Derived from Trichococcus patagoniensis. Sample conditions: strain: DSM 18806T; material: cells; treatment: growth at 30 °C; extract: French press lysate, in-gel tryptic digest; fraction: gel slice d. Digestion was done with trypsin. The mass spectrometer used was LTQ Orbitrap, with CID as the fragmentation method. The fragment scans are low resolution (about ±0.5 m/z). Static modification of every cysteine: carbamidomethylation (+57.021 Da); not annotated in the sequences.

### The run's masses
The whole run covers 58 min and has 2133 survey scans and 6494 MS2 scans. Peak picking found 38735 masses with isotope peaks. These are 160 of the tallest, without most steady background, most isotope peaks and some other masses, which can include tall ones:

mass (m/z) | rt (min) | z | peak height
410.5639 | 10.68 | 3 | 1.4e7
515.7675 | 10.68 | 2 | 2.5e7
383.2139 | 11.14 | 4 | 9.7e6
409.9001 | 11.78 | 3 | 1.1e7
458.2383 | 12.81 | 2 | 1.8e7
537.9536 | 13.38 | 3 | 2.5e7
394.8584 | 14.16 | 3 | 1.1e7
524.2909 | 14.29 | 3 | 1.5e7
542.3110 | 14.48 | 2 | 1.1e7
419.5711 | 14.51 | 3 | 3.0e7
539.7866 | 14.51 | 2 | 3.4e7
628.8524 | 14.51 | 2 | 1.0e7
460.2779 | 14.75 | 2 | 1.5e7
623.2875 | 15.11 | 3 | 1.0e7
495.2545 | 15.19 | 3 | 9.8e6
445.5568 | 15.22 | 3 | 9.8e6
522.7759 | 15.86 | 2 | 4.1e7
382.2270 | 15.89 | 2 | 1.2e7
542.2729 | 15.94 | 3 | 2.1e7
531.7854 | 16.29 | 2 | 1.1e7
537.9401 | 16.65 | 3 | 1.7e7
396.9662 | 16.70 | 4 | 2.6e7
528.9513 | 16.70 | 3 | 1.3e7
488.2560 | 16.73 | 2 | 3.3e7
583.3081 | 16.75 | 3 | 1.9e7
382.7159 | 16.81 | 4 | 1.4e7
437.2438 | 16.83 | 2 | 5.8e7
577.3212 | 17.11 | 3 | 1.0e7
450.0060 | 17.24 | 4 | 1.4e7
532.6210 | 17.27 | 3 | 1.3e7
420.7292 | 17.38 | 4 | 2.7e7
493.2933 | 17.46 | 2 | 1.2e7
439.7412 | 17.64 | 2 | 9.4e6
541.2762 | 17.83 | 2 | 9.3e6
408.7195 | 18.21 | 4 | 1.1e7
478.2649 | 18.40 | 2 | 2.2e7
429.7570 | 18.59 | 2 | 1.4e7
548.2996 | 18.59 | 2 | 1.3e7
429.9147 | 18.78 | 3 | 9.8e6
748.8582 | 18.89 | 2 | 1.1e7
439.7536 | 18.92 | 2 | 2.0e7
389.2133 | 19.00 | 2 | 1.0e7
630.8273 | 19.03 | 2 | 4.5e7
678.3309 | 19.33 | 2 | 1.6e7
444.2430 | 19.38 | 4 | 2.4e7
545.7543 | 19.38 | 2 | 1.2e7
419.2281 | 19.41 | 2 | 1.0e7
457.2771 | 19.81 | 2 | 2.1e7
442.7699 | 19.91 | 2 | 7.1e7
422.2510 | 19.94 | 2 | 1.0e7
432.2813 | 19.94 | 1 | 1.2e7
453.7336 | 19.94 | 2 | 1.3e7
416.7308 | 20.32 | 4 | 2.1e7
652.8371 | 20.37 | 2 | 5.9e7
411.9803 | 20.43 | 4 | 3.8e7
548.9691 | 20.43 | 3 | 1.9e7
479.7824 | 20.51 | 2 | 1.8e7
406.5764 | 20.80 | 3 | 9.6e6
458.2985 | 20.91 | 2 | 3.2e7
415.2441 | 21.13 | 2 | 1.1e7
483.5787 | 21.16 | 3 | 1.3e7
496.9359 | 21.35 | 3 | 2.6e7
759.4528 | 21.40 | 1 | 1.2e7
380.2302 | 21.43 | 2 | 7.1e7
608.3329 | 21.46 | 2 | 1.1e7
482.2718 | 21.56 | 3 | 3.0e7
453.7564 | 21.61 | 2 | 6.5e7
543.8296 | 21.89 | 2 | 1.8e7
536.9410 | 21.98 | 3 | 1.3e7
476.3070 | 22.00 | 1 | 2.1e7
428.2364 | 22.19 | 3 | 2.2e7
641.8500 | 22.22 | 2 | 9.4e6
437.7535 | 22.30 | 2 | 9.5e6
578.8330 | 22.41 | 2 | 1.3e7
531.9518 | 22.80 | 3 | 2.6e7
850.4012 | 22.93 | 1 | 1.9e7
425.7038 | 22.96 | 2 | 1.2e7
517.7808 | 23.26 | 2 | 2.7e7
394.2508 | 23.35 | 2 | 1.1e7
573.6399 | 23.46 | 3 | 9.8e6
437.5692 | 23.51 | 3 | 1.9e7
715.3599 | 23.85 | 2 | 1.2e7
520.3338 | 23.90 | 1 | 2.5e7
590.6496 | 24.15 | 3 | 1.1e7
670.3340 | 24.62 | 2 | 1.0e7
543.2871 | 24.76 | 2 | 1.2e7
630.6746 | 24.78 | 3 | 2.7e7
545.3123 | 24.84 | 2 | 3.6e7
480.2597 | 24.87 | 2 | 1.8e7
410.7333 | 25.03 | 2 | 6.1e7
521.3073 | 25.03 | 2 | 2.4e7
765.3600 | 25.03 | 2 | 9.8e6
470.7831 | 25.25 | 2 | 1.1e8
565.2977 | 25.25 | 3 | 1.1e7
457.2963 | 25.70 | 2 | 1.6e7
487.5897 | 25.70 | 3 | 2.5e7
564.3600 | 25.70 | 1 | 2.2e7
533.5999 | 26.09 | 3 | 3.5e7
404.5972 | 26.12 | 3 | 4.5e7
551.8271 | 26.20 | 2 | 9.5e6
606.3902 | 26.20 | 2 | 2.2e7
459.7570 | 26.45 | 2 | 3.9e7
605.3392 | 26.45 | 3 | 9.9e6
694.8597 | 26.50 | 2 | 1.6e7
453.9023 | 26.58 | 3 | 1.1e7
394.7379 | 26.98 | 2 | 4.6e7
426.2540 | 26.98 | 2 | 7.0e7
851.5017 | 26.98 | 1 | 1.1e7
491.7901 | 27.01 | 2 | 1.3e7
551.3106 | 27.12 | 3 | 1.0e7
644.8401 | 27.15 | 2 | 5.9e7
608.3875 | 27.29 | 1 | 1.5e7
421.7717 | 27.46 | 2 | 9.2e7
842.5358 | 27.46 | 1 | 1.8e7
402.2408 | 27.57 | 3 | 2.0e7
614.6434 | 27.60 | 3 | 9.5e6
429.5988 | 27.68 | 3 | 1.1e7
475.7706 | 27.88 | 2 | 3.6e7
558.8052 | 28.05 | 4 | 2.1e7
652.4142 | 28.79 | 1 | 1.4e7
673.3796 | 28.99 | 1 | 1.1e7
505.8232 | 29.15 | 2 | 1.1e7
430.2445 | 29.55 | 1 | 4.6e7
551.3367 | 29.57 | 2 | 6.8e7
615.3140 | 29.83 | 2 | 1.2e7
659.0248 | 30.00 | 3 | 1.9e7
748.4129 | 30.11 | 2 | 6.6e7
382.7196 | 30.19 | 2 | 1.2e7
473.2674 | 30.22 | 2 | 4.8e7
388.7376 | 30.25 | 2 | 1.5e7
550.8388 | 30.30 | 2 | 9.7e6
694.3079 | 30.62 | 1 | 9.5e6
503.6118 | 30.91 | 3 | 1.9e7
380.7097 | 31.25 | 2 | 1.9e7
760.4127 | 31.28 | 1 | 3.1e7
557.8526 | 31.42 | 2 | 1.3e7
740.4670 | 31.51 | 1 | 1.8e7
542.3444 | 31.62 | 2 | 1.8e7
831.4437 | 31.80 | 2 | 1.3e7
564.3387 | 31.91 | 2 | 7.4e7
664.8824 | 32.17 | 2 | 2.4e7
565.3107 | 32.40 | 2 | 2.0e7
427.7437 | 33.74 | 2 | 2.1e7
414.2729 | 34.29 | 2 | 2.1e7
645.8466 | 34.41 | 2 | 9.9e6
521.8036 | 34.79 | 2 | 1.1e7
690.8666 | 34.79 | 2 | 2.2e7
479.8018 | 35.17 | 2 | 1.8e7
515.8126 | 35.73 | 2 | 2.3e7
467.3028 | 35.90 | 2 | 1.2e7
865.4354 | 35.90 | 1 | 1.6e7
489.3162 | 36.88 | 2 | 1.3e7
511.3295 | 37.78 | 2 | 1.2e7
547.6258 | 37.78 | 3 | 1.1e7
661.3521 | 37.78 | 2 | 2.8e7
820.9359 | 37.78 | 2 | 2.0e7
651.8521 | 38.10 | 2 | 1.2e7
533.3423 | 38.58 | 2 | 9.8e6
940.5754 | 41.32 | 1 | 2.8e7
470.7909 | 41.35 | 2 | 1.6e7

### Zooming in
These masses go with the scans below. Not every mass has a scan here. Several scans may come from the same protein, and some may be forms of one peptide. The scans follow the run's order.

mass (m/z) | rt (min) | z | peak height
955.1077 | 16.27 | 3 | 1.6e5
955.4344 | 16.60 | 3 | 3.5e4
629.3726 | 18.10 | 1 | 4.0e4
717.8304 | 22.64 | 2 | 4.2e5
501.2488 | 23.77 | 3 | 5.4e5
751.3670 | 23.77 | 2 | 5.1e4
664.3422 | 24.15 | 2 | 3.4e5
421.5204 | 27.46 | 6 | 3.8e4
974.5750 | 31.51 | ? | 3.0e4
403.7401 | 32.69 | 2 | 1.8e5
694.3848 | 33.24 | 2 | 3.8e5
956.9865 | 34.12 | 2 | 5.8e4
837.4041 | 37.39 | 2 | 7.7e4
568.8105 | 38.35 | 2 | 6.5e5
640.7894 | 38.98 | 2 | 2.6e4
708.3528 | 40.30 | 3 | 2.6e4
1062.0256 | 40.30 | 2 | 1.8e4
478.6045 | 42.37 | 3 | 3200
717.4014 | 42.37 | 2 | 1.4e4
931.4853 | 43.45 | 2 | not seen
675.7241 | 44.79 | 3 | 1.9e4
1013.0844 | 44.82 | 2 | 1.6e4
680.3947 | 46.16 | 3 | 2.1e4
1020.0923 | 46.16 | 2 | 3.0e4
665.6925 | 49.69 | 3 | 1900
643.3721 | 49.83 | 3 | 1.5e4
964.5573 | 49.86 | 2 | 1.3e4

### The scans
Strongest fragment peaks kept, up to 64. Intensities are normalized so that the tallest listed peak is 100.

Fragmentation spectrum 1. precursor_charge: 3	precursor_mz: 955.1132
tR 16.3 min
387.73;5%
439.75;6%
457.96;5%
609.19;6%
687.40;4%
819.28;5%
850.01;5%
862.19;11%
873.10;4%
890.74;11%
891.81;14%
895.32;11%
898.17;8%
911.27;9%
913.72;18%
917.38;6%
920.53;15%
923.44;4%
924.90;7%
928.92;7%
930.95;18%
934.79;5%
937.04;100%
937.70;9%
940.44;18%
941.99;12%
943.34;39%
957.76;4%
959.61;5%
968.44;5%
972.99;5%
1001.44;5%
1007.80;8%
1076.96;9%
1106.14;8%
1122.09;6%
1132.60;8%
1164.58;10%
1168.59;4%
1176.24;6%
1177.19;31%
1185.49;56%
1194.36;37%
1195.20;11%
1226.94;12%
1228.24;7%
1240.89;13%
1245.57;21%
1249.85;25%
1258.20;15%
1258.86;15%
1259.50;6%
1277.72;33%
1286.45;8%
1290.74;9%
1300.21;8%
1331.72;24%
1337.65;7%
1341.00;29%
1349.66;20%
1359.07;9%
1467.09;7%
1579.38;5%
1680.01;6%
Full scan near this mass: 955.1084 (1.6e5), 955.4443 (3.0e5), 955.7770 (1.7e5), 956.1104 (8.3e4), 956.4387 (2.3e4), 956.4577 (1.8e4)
Suggested sequence: ATTTTPDTTENGSSSNTGQTTTQAYTVK (weak)
Ions assigned:
* 911.27 = y8
* 917.38 = b19-H2O^2
* 1001.44 = b10-H2O
* 1168.59 = b24-H2O^2
* 1177.19 = b24^2
* 1185.49 = y23-H2O^2
* 1194.36 = y23^2
* 1258.86 = b25^2
* 1277.72 = b13
* 1359.07 = b27^2

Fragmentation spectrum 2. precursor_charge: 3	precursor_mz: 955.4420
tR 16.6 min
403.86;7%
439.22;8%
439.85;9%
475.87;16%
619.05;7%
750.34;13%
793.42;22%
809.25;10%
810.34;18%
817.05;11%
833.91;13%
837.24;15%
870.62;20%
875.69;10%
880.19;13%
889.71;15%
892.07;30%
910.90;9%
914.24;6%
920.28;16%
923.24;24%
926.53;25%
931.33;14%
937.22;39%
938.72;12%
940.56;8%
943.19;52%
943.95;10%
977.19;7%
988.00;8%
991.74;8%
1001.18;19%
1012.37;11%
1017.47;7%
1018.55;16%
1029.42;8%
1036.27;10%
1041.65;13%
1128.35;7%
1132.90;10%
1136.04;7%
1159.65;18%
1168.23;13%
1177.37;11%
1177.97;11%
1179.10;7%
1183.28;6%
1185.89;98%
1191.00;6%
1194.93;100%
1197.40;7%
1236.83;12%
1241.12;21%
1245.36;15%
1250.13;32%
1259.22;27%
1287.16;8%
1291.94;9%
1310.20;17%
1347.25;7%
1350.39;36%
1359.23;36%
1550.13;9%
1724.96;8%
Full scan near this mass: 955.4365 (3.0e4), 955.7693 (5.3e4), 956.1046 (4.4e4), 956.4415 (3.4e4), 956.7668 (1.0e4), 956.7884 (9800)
Suggested sequence: ATTTTPDTTEN[+0.9840]GSSSNTGQTTTQAYTVK (moderate)
Ions assigned:
* 750.34 = y14^2
* 793.42 = y7-NH3
* 810.34 = y7
* 837.24 = y16^2
* 923.24 = y18^2
* 988.00 = y19^2
* 1012.37 = y9
* 1029.42 = y20-H2O^2
* 1177.97 = b24^2
* 1194.93 = y23^2
* 1197.40 = y11
* 1287.16 = y25-H2O^2
* 1310.20 = b26^2
* 1350.39 = b27-H2O^2
* 1359.23 = b27^2
* 1724.96 = b18

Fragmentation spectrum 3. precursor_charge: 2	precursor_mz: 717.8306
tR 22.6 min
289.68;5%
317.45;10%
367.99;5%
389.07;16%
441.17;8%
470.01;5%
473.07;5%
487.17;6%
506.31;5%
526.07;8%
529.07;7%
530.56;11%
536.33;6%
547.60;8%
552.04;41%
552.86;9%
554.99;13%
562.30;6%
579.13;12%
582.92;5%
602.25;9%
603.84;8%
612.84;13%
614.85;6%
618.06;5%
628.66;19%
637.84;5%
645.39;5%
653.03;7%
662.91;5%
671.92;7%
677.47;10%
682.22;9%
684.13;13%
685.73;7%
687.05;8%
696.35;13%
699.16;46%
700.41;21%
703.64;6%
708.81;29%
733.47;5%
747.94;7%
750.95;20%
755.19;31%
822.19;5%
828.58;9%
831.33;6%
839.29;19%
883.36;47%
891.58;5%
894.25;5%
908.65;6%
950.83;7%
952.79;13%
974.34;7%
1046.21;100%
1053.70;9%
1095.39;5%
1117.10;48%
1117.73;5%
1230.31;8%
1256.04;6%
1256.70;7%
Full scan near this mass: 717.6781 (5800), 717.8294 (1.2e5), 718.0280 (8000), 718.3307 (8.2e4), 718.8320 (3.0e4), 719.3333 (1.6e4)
Suggested sequence: none found

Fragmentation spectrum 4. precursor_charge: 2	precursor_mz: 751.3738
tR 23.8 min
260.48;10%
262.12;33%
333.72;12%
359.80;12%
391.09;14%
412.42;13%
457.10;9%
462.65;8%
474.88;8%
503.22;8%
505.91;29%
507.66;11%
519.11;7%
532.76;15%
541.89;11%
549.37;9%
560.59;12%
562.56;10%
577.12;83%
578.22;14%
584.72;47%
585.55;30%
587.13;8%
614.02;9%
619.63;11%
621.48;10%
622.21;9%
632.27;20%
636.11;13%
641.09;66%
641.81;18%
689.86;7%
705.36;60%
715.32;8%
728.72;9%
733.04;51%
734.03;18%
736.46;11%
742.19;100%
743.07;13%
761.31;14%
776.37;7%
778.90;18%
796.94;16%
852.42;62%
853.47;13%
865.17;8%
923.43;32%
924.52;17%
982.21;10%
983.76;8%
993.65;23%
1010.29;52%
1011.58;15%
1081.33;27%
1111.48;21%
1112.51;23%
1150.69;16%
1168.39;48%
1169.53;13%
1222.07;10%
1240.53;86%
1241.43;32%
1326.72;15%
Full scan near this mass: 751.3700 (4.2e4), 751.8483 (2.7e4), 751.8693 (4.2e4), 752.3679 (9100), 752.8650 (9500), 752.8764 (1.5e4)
Suggested sequence: GYLSASAFKGEESR (very strong)
Ions assigned:
* 262.12 = y2
* 391.09 = y3
* 462.65 = y8^2
* 503.22 = y4-NH3
* 505.91 = y9^2
* 577.12 = y5
* 578.22 = y5+i
* 584.72 = y11^2
* 632.27 = b7-H2O
* 641.09 = y12^2
* 705.36 = y6
* 742.19 = p-H2O^2
* 852.42 = y7
* 853.47 = y7+i
* 923.43 = y8
* 924.52 = y8+i
* 1010.29 = y9
* 1081.33 = y10
* 1111.48 = b11
* 1168.39 = y11
* 1169.53 = y11+i
* 1240.53 = b12
* 1241.43 = b12+i

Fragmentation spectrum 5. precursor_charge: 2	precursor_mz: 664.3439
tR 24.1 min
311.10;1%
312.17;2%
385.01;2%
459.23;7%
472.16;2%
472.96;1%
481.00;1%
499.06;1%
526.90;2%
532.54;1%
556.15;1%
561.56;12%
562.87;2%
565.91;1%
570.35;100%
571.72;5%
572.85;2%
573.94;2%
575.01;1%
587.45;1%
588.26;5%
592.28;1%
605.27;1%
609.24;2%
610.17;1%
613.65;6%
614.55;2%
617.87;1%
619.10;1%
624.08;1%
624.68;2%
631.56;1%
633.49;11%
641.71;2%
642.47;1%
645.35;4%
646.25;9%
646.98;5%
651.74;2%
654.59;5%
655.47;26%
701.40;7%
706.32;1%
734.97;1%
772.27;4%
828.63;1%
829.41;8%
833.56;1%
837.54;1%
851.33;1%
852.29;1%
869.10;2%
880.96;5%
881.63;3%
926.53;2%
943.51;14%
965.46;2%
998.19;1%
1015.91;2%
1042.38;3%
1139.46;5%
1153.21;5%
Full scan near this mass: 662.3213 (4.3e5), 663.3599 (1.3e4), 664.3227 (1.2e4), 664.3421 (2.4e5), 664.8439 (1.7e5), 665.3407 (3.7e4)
Suggested sequence: TSPVNGALEFHR (very strong)
Ions assigned:
* 385.01 = b4
* 459.23 = y3
* 561.56 = y10-H2O^2
* 570.35 = y10^2
* 588.26 = y4
* 613.65 = y11^2
* 655.47 = p-H2O^2
* 701.40 = y5
* 772.27 = y6
* 829.41 = y7
* 943.51 = y8
* 1042.38 = y9
* 1139.46 = y10

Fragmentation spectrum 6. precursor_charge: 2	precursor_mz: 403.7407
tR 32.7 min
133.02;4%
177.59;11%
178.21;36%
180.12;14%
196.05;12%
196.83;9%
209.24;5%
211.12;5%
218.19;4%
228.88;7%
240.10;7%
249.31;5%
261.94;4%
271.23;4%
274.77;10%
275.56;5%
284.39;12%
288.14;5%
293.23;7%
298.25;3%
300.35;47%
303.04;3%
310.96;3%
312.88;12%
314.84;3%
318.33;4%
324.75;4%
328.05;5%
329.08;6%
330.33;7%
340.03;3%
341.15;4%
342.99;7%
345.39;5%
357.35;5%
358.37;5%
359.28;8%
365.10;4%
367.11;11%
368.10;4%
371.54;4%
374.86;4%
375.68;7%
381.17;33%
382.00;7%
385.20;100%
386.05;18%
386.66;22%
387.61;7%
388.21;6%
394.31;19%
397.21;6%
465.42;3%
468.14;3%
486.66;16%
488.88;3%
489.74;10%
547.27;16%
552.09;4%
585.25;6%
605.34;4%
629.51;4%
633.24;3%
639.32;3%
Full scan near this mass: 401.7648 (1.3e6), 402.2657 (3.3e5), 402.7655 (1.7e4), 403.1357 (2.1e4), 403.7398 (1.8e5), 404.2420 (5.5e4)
Suggested sequence: no peptide assigned

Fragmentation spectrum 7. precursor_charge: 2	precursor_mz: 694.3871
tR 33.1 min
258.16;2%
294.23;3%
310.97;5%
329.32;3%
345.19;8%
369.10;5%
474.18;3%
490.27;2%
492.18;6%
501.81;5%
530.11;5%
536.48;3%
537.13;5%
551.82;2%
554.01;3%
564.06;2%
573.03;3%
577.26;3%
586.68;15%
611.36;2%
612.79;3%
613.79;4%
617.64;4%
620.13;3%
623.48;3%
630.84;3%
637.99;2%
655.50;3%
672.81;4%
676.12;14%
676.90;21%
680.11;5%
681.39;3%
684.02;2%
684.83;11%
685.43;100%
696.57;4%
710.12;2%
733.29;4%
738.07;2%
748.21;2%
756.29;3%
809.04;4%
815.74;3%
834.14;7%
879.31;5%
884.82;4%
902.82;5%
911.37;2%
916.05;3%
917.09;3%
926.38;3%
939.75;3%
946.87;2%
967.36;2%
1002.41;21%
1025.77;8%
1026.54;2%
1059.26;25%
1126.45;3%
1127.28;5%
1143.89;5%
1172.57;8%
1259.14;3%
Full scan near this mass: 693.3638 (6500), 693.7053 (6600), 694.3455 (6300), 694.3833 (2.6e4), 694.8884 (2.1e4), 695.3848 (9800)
Suggested sequence: QSIGPATQLFTPK (very strong)
Ions assigned:
* 310.97 = b3-H2O
* 345.19 = y3
* 369.10 = b4-NH3
* 474.18 = y4-H2O
* 492.18 = y4
* 537.13 = b6-NH3
* 586.68 = y11^2
* 685.43 = p-H2O^2
* 733.29 = y6
* 879.31 = b9-NH3
* 1002.41 = y9
* 1059.26 = y10
* 1126.45 = b11-H2O
* 1172.57 = y11

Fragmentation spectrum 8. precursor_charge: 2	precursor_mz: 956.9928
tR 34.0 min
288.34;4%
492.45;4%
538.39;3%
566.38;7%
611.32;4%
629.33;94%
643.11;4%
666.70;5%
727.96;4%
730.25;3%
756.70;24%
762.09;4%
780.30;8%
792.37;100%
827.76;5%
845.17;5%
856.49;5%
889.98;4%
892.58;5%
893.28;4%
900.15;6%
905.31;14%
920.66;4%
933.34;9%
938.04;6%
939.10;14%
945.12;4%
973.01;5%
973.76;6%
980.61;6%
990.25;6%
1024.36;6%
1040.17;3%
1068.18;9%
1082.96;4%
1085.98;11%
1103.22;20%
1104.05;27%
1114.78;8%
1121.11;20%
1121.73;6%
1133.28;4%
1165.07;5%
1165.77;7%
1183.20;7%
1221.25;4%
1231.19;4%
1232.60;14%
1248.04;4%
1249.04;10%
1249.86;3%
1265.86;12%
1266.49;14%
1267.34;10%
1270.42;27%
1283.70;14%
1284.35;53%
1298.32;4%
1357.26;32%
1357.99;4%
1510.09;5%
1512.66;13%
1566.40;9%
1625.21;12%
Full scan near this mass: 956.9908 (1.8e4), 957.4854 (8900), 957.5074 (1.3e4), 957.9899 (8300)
Suggested sequence: TLNNLSSDYIYPGQSLK (very strong)
Ions assigned:
* 629.33 = y6
* 643.11 = b6
* 730.25 = b7
* 792.37 = y7
* 845.17 = b8
* 905.31 = y8
* 990.25 = b9-H2O
* 1068.18 = y9
* 1103.22 = b10-H2O
* 1121.11 = b10
* 1183.20 = y10
* 1266.49 = b11-H2O
* 1270.42 = y11
* 1284.35 = b11
* 1357.26 = y12
* 1566.40 = b14

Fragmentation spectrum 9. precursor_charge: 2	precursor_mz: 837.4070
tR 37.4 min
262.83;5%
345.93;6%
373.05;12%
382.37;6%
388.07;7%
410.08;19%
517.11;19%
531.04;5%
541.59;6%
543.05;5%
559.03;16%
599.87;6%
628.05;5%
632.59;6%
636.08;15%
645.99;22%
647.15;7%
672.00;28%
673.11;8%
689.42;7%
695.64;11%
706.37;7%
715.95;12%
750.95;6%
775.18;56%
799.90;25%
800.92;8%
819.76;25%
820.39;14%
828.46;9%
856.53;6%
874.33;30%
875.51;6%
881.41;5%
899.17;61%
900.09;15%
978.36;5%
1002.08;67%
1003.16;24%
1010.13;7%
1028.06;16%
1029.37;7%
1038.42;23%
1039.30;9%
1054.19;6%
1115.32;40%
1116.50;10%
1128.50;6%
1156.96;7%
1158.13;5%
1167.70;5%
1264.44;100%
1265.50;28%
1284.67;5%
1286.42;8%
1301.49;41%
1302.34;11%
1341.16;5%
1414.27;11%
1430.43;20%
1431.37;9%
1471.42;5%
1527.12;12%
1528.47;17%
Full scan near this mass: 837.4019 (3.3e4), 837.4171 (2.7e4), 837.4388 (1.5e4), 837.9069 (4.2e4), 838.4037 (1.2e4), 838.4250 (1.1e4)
Suggested sequence: DQEWLQVEEEQLK (very strong)
Ions assigned:
* 373.05 = b3
* 388.07 = y3
* 517.11 = y4
* 531.04 = a4
* 559.03 = b4
* 628.05 = y5-H2O
* 645.99 = y5
* 647.15 = y5+i
* 672.00 = b5
* 673.11 = b5+i
* 715.95 = y11^2
* 775.18 = y6
* 799.90 = b6
* 800.92 = b6+i
* 828.46 = p-H2O^2
* 874.33 = y7
* 875.51 = y7+i
* 899.17 = b7
* 900.09 = b7+i
* 1002.08 = y8
* 1003.16 = y8+i
* 1010.13 = b8-H2O
* 1028.06 = b8
* 1115.32 = y9
* 1116.50 = y9+i
* 1286.42 = b10
* 1301.49 = y10
* 1302.34 = y10+i
* 1414.27 = b11
* 1430.43 = y11
* 1431.37 = y11+i

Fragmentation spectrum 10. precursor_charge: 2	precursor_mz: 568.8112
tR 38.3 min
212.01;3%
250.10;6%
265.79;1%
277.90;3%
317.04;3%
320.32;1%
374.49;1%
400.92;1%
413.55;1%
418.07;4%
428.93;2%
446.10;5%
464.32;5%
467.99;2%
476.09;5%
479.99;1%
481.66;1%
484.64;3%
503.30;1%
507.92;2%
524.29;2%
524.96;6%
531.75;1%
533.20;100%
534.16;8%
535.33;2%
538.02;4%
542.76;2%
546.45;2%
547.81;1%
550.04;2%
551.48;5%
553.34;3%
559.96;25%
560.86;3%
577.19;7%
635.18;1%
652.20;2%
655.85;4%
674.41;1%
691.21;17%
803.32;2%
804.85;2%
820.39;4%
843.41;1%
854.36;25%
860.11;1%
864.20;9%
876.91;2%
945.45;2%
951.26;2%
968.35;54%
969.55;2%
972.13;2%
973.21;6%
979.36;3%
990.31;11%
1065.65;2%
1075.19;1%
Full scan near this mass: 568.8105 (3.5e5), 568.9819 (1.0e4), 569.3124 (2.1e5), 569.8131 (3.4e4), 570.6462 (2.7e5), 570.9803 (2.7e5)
Suggested sequence: APNYNLFGIK (very strong)
Ions assigned:
* 317.04 = y3
* 418.07 = a4
* 464.32 = y4
* 484.64 = y8^2
* 533.20 = y9^2
* 577.19 = y5
* 691.21 = y6
* 803.32 = b7-NH3
* 820.39 = b7
* 854.36 = y7
* 951.26 = y8-NH3
* 968.35 = y8
* 990.31 = b9

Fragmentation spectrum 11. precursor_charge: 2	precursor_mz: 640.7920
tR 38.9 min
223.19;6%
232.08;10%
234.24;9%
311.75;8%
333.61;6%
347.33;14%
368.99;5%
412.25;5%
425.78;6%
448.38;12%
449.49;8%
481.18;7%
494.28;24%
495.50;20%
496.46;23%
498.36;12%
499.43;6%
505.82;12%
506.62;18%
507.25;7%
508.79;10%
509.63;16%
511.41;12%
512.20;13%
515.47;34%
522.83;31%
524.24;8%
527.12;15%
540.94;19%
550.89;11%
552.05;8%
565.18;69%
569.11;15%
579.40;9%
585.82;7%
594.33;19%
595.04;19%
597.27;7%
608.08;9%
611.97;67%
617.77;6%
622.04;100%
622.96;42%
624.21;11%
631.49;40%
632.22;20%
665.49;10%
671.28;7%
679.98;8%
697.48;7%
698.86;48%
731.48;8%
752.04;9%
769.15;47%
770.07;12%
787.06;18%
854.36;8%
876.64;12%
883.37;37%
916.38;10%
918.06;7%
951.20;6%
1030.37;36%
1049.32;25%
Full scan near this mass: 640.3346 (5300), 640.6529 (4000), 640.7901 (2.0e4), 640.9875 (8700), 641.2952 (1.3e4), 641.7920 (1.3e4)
Suggested sequence: YSFNGFAFDGR (very strong)
Ions assigned:
* 223.19 = a2
* 232.08 = y2
* 494.28 = y4
* 512.20 = b4
* 515.47 = y9^2
* 565.18 = y5
* 569.11 = b5
* 631.49 = p-H2O^2
* 769.15 = y7
* 770.07 = y7+i
* 787.06 = b7
* 883.37 = y8
* 916.38 = b8-H2O
* 1030.37 = y9
* 1049.32 = b9

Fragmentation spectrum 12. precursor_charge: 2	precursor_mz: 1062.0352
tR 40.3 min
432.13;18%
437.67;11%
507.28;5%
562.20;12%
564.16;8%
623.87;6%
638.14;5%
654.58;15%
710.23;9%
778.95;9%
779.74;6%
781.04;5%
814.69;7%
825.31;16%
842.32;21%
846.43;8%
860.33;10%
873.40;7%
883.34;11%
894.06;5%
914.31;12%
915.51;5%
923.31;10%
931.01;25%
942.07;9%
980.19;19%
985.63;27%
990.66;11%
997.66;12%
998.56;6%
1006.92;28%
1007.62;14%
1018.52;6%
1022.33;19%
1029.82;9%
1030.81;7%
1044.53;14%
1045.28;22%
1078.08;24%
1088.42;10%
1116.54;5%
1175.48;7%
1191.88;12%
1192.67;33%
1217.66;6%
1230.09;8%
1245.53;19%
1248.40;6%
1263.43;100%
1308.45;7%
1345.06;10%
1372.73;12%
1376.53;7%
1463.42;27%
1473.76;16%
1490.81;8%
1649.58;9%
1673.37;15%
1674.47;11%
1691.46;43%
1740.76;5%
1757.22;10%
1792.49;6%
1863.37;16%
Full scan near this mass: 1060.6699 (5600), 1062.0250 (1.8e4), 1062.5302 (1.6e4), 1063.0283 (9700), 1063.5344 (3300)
Suggested sequence: SGDTLWSIANANNM[+15.9949]TVTALK (very strong)
Ions assigned:
* 432.13 = y4
* 778.95 = y7
* 825.31 = y15^2
* 842.32 = b8-H2O
* 860.33 = b8
* 931.01 = b9
* 1018.52 = y19^2
* 1045.28 = b10
* 1078.08 = y10
* 1116.54 = b11
* 1175.48 = y11-NH3
* 1192.67 = y11
* 1230.09 = b12
* 1263.43 = y12
* 1376.53 = y13
* 1463.42 = y14
* 1649.58 = y15
* 1673.37 = b16-H2O
* 1691.46 = b16
* 1792.49 = b17

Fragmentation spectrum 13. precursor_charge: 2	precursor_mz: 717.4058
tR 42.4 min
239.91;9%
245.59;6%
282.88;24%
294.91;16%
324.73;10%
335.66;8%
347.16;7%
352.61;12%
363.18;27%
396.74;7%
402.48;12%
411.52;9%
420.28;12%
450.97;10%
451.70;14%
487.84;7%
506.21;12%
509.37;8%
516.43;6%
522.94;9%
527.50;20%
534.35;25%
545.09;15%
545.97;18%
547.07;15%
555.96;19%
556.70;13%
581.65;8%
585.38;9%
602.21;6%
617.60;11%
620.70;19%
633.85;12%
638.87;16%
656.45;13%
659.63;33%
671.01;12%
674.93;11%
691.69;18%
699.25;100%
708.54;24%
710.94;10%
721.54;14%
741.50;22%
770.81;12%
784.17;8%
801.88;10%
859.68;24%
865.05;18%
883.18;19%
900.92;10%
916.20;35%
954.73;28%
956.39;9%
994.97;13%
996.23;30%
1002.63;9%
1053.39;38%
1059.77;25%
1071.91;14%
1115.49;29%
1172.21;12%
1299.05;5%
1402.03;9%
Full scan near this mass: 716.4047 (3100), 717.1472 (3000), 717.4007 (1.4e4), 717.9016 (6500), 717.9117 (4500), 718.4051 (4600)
Suggested sequence: SGSSILGSIVLGTSR (very strong)
Ions assigned:
* 363.18 = y3
* 420.28 = y4
* 545.09 = b6
* 602.21 = b7
* 708.54 = p-H2O^2
* 784.17 = b9-H2O
* 1002.63 = y10
* 1053.39 = b12-H2O
* 1115.49 = y11

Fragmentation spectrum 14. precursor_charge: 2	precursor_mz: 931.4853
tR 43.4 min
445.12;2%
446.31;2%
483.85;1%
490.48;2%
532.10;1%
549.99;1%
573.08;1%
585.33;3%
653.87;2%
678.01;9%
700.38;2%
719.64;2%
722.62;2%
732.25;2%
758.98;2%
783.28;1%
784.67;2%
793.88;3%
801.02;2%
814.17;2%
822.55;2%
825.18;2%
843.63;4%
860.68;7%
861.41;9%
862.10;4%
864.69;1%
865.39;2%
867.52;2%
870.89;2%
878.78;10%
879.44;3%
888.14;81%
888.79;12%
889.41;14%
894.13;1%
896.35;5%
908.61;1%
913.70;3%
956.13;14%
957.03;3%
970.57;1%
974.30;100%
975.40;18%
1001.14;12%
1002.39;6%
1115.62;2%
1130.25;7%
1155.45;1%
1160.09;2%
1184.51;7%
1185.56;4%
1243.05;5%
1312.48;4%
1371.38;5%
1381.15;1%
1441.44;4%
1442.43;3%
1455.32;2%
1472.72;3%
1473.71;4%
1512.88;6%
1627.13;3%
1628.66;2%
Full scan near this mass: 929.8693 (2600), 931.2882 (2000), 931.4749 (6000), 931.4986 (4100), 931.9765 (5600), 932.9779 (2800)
Suggested sequence: EFLTKIELPIQEADES (very strong)
Ions assigned:
* 549.99 = y5
* 678.01 = y6
* 732.25 = b6
* 861.41 = b7
* 878.78 = b15^2
* 888.14 = y8
* 956.13 = b8-H2O
* 957.03 = b8-H2O+i
* 974.30 = b8
* 975.40 = b8+i
* 1001.14 = y9
* 1130.25 = y10
* 1184.51 = b10
* 1185.56 = b10+i
* 1312.48 = b11
* 1371.38 = y12
* 1441.44 = b12
* 1442.43 = b12+i

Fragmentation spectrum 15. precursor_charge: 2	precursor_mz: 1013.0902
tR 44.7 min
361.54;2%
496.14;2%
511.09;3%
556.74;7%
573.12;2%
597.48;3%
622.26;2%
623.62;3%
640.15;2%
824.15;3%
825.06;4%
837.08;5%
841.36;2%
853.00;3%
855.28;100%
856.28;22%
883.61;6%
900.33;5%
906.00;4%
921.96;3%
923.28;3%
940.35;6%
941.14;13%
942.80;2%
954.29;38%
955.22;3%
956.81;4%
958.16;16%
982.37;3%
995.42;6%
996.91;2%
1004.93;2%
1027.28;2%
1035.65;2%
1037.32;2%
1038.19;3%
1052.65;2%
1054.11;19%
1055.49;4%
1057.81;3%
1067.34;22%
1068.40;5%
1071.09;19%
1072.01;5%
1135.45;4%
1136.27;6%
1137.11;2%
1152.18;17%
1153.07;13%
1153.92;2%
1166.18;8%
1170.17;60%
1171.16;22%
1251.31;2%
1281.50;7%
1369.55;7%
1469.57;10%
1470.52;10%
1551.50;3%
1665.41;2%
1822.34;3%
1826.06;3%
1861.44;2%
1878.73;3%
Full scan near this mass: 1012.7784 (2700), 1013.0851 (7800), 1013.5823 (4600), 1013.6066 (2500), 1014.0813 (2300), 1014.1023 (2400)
Suggested sequence: TLNNLTSDVIVPGQVLTLK (very strong)
Ions assigned:
* 573.12 = y5
* 640.15 = b6-NH3
* 855.28 = y8
* 856.28 = y8+i
* 906.00 = y17^2
* 940.35 = b9-H2O
* 941.14 = b9-NH3
* 954.29 = y9
* 955.22 = y9+i
* 958.16 = b9
* 1054.11 = b10-NH3
* 1067.34 = y10
* 1068.40 = y10+i
* 1071.09 = b10
* 1072.01 = b10+i
* 1152.18 = b11-H2O
* 1153.07 = b11-H2O+i
* 1170.17 = b11
* 1171.16 = b11+i
* 1281.50 = y12
* 1469.57 = y14
* 1470.52 = y14+i
* 1551.50 = b15
* 1878.73 = b18

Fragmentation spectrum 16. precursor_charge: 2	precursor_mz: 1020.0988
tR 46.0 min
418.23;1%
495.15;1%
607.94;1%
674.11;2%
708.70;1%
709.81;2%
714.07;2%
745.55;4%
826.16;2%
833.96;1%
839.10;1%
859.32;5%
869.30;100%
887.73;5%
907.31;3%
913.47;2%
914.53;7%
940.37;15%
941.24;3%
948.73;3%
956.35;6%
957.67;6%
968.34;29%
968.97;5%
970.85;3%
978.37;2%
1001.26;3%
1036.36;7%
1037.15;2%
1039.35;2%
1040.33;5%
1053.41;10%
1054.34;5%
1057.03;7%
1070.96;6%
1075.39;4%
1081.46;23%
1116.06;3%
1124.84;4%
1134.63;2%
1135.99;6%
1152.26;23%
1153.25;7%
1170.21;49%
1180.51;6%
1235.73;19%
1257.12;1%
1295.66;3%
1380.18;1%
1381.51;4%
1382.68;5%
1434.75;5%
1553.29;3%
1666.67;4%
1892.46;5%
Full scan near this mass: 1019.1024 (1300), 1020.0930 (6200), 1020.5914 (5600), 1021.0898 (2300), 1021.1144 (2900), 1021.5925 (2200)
Suggested sequence: TLNNLTSDVIVPGQTLLLK (strong)
Ions assigned:
* 859.32 = b8
* 869.30 = y8
* 940.37 = b9-H2O
* 968.34 = y9
* 1053.41 = b10-H2O
* 1081.46 = y10
* 1152.26 = b11-H2O
* 1170.21 = b11
* 1180.51 = y11
* 1295.66 = y12
* 1382.68 = y13
* 1666.67 = b16

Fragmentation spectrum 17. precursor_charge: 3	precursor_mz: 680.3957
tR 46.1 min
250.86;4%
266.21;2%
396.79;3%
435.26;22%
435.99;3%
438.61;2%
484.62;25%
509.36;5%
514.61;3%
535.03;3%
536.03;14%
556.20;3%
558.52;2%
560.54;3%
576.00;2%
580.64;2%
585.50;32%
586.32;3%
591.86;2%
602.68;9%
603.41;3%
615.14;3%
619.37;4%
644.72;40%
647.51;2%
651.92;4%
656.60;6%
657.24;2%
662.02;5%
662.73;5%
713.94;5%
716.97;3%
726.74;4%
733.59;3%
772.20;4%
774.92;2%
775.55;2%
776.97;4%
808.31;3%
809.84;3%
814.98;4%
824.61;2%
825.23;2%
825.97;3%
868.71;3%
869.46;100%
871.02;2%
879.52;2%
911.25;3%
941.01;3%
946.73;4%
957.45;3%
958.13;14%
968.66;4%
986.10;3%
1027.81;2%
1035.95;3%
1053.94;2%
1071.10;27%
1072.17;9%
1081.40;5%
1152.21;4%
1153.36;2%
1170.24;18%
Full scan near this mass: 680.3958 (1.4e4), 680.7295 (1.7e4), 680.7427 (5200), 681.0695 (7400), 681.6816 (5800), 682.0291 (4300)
The same neutral mass as scan 16, at another charge and at about the same time. Shared peaks include that scan's b11, y8 and y10.
Suggested sequence: TLNNLTSDVIVPGQTLLLK (strong)
Ions assigned:
* 435.26 = y8^2
* 484.62 = y9^2
* 536.03 = b10^2
* 556.20 = b5
* 585.50 = b11^2
* 657.24 = b6
* 662.73 = b13^2
* 726.74 = b14^2
* 772.20 = y7
* 869.46 = y8
* 958.13 = b9
* 1071.10 = b10
* 1072.17 = b10+i
* 1081.40 = y10
* 1170.24 = b11

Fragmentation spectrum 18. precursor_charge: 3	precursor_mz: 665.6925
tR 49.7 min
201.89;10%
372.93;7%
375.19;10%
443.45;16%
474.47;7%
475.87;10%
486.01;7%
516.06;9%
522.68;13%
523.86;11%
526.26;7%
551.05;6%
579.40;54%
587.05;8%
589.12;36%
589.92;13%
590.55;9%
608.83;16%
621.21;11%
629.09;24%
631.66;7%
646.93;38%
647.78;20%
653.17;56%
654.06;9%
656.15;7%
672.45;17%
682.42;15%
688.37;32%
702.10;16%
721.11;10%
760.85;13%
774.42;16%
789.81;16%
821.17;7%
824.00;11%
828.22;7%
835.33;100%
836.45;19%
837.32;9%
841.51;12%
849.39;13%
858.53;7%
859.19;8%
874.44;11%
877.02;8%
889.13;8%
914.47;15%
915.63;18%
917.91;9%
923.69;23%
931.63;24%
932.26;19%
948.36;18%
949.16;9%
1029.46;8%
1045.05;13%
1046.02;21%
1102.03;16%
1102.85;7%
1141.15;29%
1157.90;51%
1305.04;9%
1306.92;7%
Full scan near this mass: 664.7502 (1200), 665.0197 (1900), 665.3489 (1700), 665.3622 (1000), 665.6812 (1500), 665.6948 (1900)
Suggested sequence: TWNNLSTDIIFVNQSLK via the M+2 peak (strong)
Ions assigned:
* 474.47 = y8^2
* 516.06 = b4
* 579.40 = b10^2
* 589.12 = y5
* 589.92 = y5+i
* 629.09 = b5
* 653.17 = b11^2
* 688.37 = y6
* 824.00 = b14^2
* 835.33 = y7
* 836.45 = y7+i
* 858.53 = b15-H2O^2
* 923.69 = b16^2
* 932.26 = b8
* 948.36 = y8
* 949.16 = y8+i

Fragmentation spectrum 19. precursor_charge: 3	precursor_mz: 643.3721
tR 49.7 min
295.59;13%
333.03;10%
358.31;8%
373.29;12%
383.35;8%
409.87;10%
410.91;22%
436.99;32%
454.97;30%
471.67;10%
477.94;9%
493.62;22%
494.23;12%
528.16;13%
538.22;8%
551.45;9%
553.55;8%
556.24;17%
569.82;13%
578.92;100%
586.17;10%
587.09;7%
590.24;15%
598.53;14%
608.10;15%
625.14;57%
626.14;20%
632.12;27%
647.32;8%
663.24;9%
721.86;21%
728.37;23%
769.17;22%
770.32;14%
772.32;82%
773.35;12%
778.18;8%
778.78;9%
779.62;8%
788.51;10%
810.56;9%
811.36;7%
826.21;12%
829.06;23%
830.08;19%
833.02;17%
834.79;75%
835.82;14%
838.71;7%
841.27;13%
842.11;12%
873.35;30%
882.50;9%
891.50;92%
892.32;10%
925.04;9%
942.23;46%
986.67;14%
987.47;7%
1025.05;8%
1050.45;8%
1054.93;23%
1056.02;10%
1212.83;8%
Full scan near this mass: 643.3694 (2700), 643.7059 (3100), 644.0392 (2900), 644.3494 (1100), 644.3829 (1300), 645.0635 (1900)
Suggested sequence: LNNLTSDAILTGQTLLLK (very strong)
Ions assigned:
* 358.31 = y6^2
* 436.99 = b4-H2O or y8^2
* 454.97 = b4
* 471.67 = b9^2
* 493.62 = y9^2
* 528.16 = b10^2 or a5
* 556.24 = b5
* 569.82 = b11-H2O^2
* 578.92 = b11^2
* 586.17 = y11^2
* 625.14 = b6-H2O
* 721.86 = b14^2
* 772.32 = y7
* 773.35 = y7+i
* 778.18 = b15^2
* 829.06 = b8
* 834.79 = b16^2
* 873.35 = y8
* 882.50 = b17-H2O^2
* 891.50 = b17^2
* 942.23 = b9

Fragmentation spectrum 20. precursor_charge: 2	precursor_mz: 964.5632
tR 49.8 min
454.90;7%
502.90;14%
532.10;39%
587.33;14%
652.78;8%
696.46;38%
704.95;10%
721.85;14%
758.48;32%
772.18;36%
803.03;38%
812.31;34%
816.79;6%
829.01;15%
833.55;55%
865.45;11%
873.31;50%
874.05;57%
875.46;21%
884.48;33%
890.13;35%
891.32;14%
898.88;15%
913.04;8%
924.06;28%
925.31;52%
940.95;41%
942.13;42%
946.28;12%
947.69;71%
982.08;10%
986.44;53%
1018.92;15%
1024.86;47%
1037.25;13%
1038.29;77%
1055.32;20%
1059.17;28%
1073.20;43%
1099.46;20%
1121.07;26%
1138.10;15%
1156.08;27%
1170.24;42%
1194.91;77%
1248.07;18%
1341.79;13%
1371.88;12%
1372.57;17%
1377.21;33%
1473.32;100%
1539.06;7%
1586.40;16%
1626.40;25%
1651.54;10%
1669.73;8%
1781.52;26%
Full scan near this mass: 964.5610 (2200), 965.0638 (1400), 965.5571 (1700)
The same neutral mass as scan 19, at another charge and at about the same time. Shared peaks include scan 19's b4, b8, b9, y7 and y8.
Suggested sequence: LNNLTSDAILTGQTLLLK (very strong)
Ions assigned:
* 454.90 = b4
* 587.33 = y5
* 772.18 = y7
* 812.31 = b8-NH3
* 829.01 = b8
* 873.31 = y8
* 898.88 = y17-H2O^2
* 942.13 = b9
* 986.44 = y9
* 1037.25 = b10-H2O
* 1055.32 = b10
* 1099.46 = y10
* 1372.57 = y13

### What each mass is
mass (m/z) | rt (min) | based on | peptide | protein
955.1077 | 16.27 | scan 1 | ATTTTPDTTENGSSSNTGQTTTQAYTVK (uncertain) | Peptidoglycan hydrolase (A0A2T5IKN3), if the peptide is right
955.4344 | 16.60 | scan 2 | ATTTTPDTTEN[+0.9840]GSSSNTGQTTTQAYTVK (uncertain) | Peptidoglycan hydrolase (A0A2T5IKN3), if the peptide is right
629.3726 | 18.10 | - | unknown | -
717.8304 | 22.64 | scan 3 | unknown | -
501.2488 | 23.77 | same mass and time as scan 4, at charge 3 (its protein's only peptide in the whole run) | GYLSASAFKGEESR | Transcriptional regulator (A0A2T5IN35) (rests on one peptide)
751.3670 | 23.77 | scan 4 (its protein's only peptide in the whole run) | GYLSASAFKGEESR | Transcriptional regulator (A0A2T5IN35) (rests on one peptide)
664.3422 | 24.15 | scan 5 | TSPVNGALEFHR | Peptidoglycan hydrolase (A0A2T5IKN3)
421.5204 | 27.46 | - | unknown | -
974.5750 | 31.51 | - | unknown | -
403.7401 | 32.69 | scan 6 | unknown | -
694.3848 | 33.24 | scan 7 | QSIGPATQLFTPK | site-specific DNA-methyltransferase (adenine-specific) (A0A2T5IHK9)
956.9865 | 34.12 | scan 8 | TLNNLSSDYIYPGQSLK | Peptidoglycan hydrolase (A0A2T5IKN3)
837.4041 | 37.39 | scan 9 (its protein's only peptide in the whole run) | DQEWLQVEEEQLK | Type IV pilus assembly protein PilN (A0A2T5IQA3) (rests on one peptide)
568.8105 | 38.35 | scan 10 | APNYNLFGIK | Peptidoglycan hydrolase (A0A2T5IKN3)
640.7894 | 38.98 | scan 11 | YSFNGFAFDGR | site-specific DNA-methyltransferase (adenine-specific) (A0A2T5IHK9)
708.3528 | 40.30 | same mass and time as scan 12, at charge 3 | SGDTLWSIANANNM[+15.9949]TVTALK | Peptidoglycan hydrolase (A0A2T5IKN3)
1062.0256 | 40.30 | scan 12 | SGDTLWSIANANNM[+15.9949]TVTALK | Peptidoglycan hydrolase (A0A2T5IKN3)
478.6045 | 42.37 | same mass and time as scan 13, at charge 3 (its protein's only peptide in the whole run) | SGSSILGSIVLGTSR | uppP (rests on one peptide)
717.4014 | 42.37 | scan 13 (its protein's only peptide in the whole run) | SGSSILGSIVLGTSR | uppP (rests on one peptide)
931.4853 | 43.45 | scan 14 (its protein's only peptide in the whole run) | EFLTKIELPIQEADES | Effector-binding domain-containing protein (A0A2T5IM37) (rests on one peptide)
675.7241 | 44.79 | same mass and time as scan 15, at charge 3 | TLNNLTSDVIVPGQVLTLK | Peptidoglycan hydrolase (A0A2T5IKN3)
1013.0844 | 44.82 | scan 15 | TLNNLTSDVIVPGQVLTLK | Peptidoglycan hydrolase (A0A2T5IKN3)
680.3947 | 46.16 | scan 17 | TLNNLTSDVIVPGQTLLLK | Peptidoglycan hydrolase (A0A2T5IKN3)
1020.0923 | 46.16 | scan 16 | TLNNLTSDVIVPGQTLLLK | Peptidoglycan hydrolase (A0A2T5IKN3)
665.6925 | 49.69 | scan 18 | TWNNLSTDIIFVNQSLK via the M+2 peak | Peptidoglycan hydrolase (A0A2T5IKN3)
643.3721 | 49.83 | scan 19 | LNNLTSDAILTGQTLLLK | Peptidoglycan hydrolase (A0A2T5IKN3)
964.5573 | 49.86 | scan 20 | LNNLTSDAILTGQTLLLK | Peptidoglycan hydrolase (A0A2T5IKN3)

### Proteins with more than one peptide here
- Scans 5, 8, 10, 12, 15, 16, 17, 18, 19 and 20: 8 peptides of Peptidoglycan hydrolase (C8U37_109147, A0A2T5IKN3). These scans cover residues 112-121, 447-466, 523-534, 681-698, 744-762, 814-832, 882-898 and 954-970 of its 1036 residues. Scans 1 and 2 may belong here too.
- Scans 7 and 11: 2 peptides of site-specific DNA-methyltransferase (adenine-specific) (C8U37_11466, A0A2T5IHK9). These scans cover residues 236-248 and 765-775 of its 1176 residues.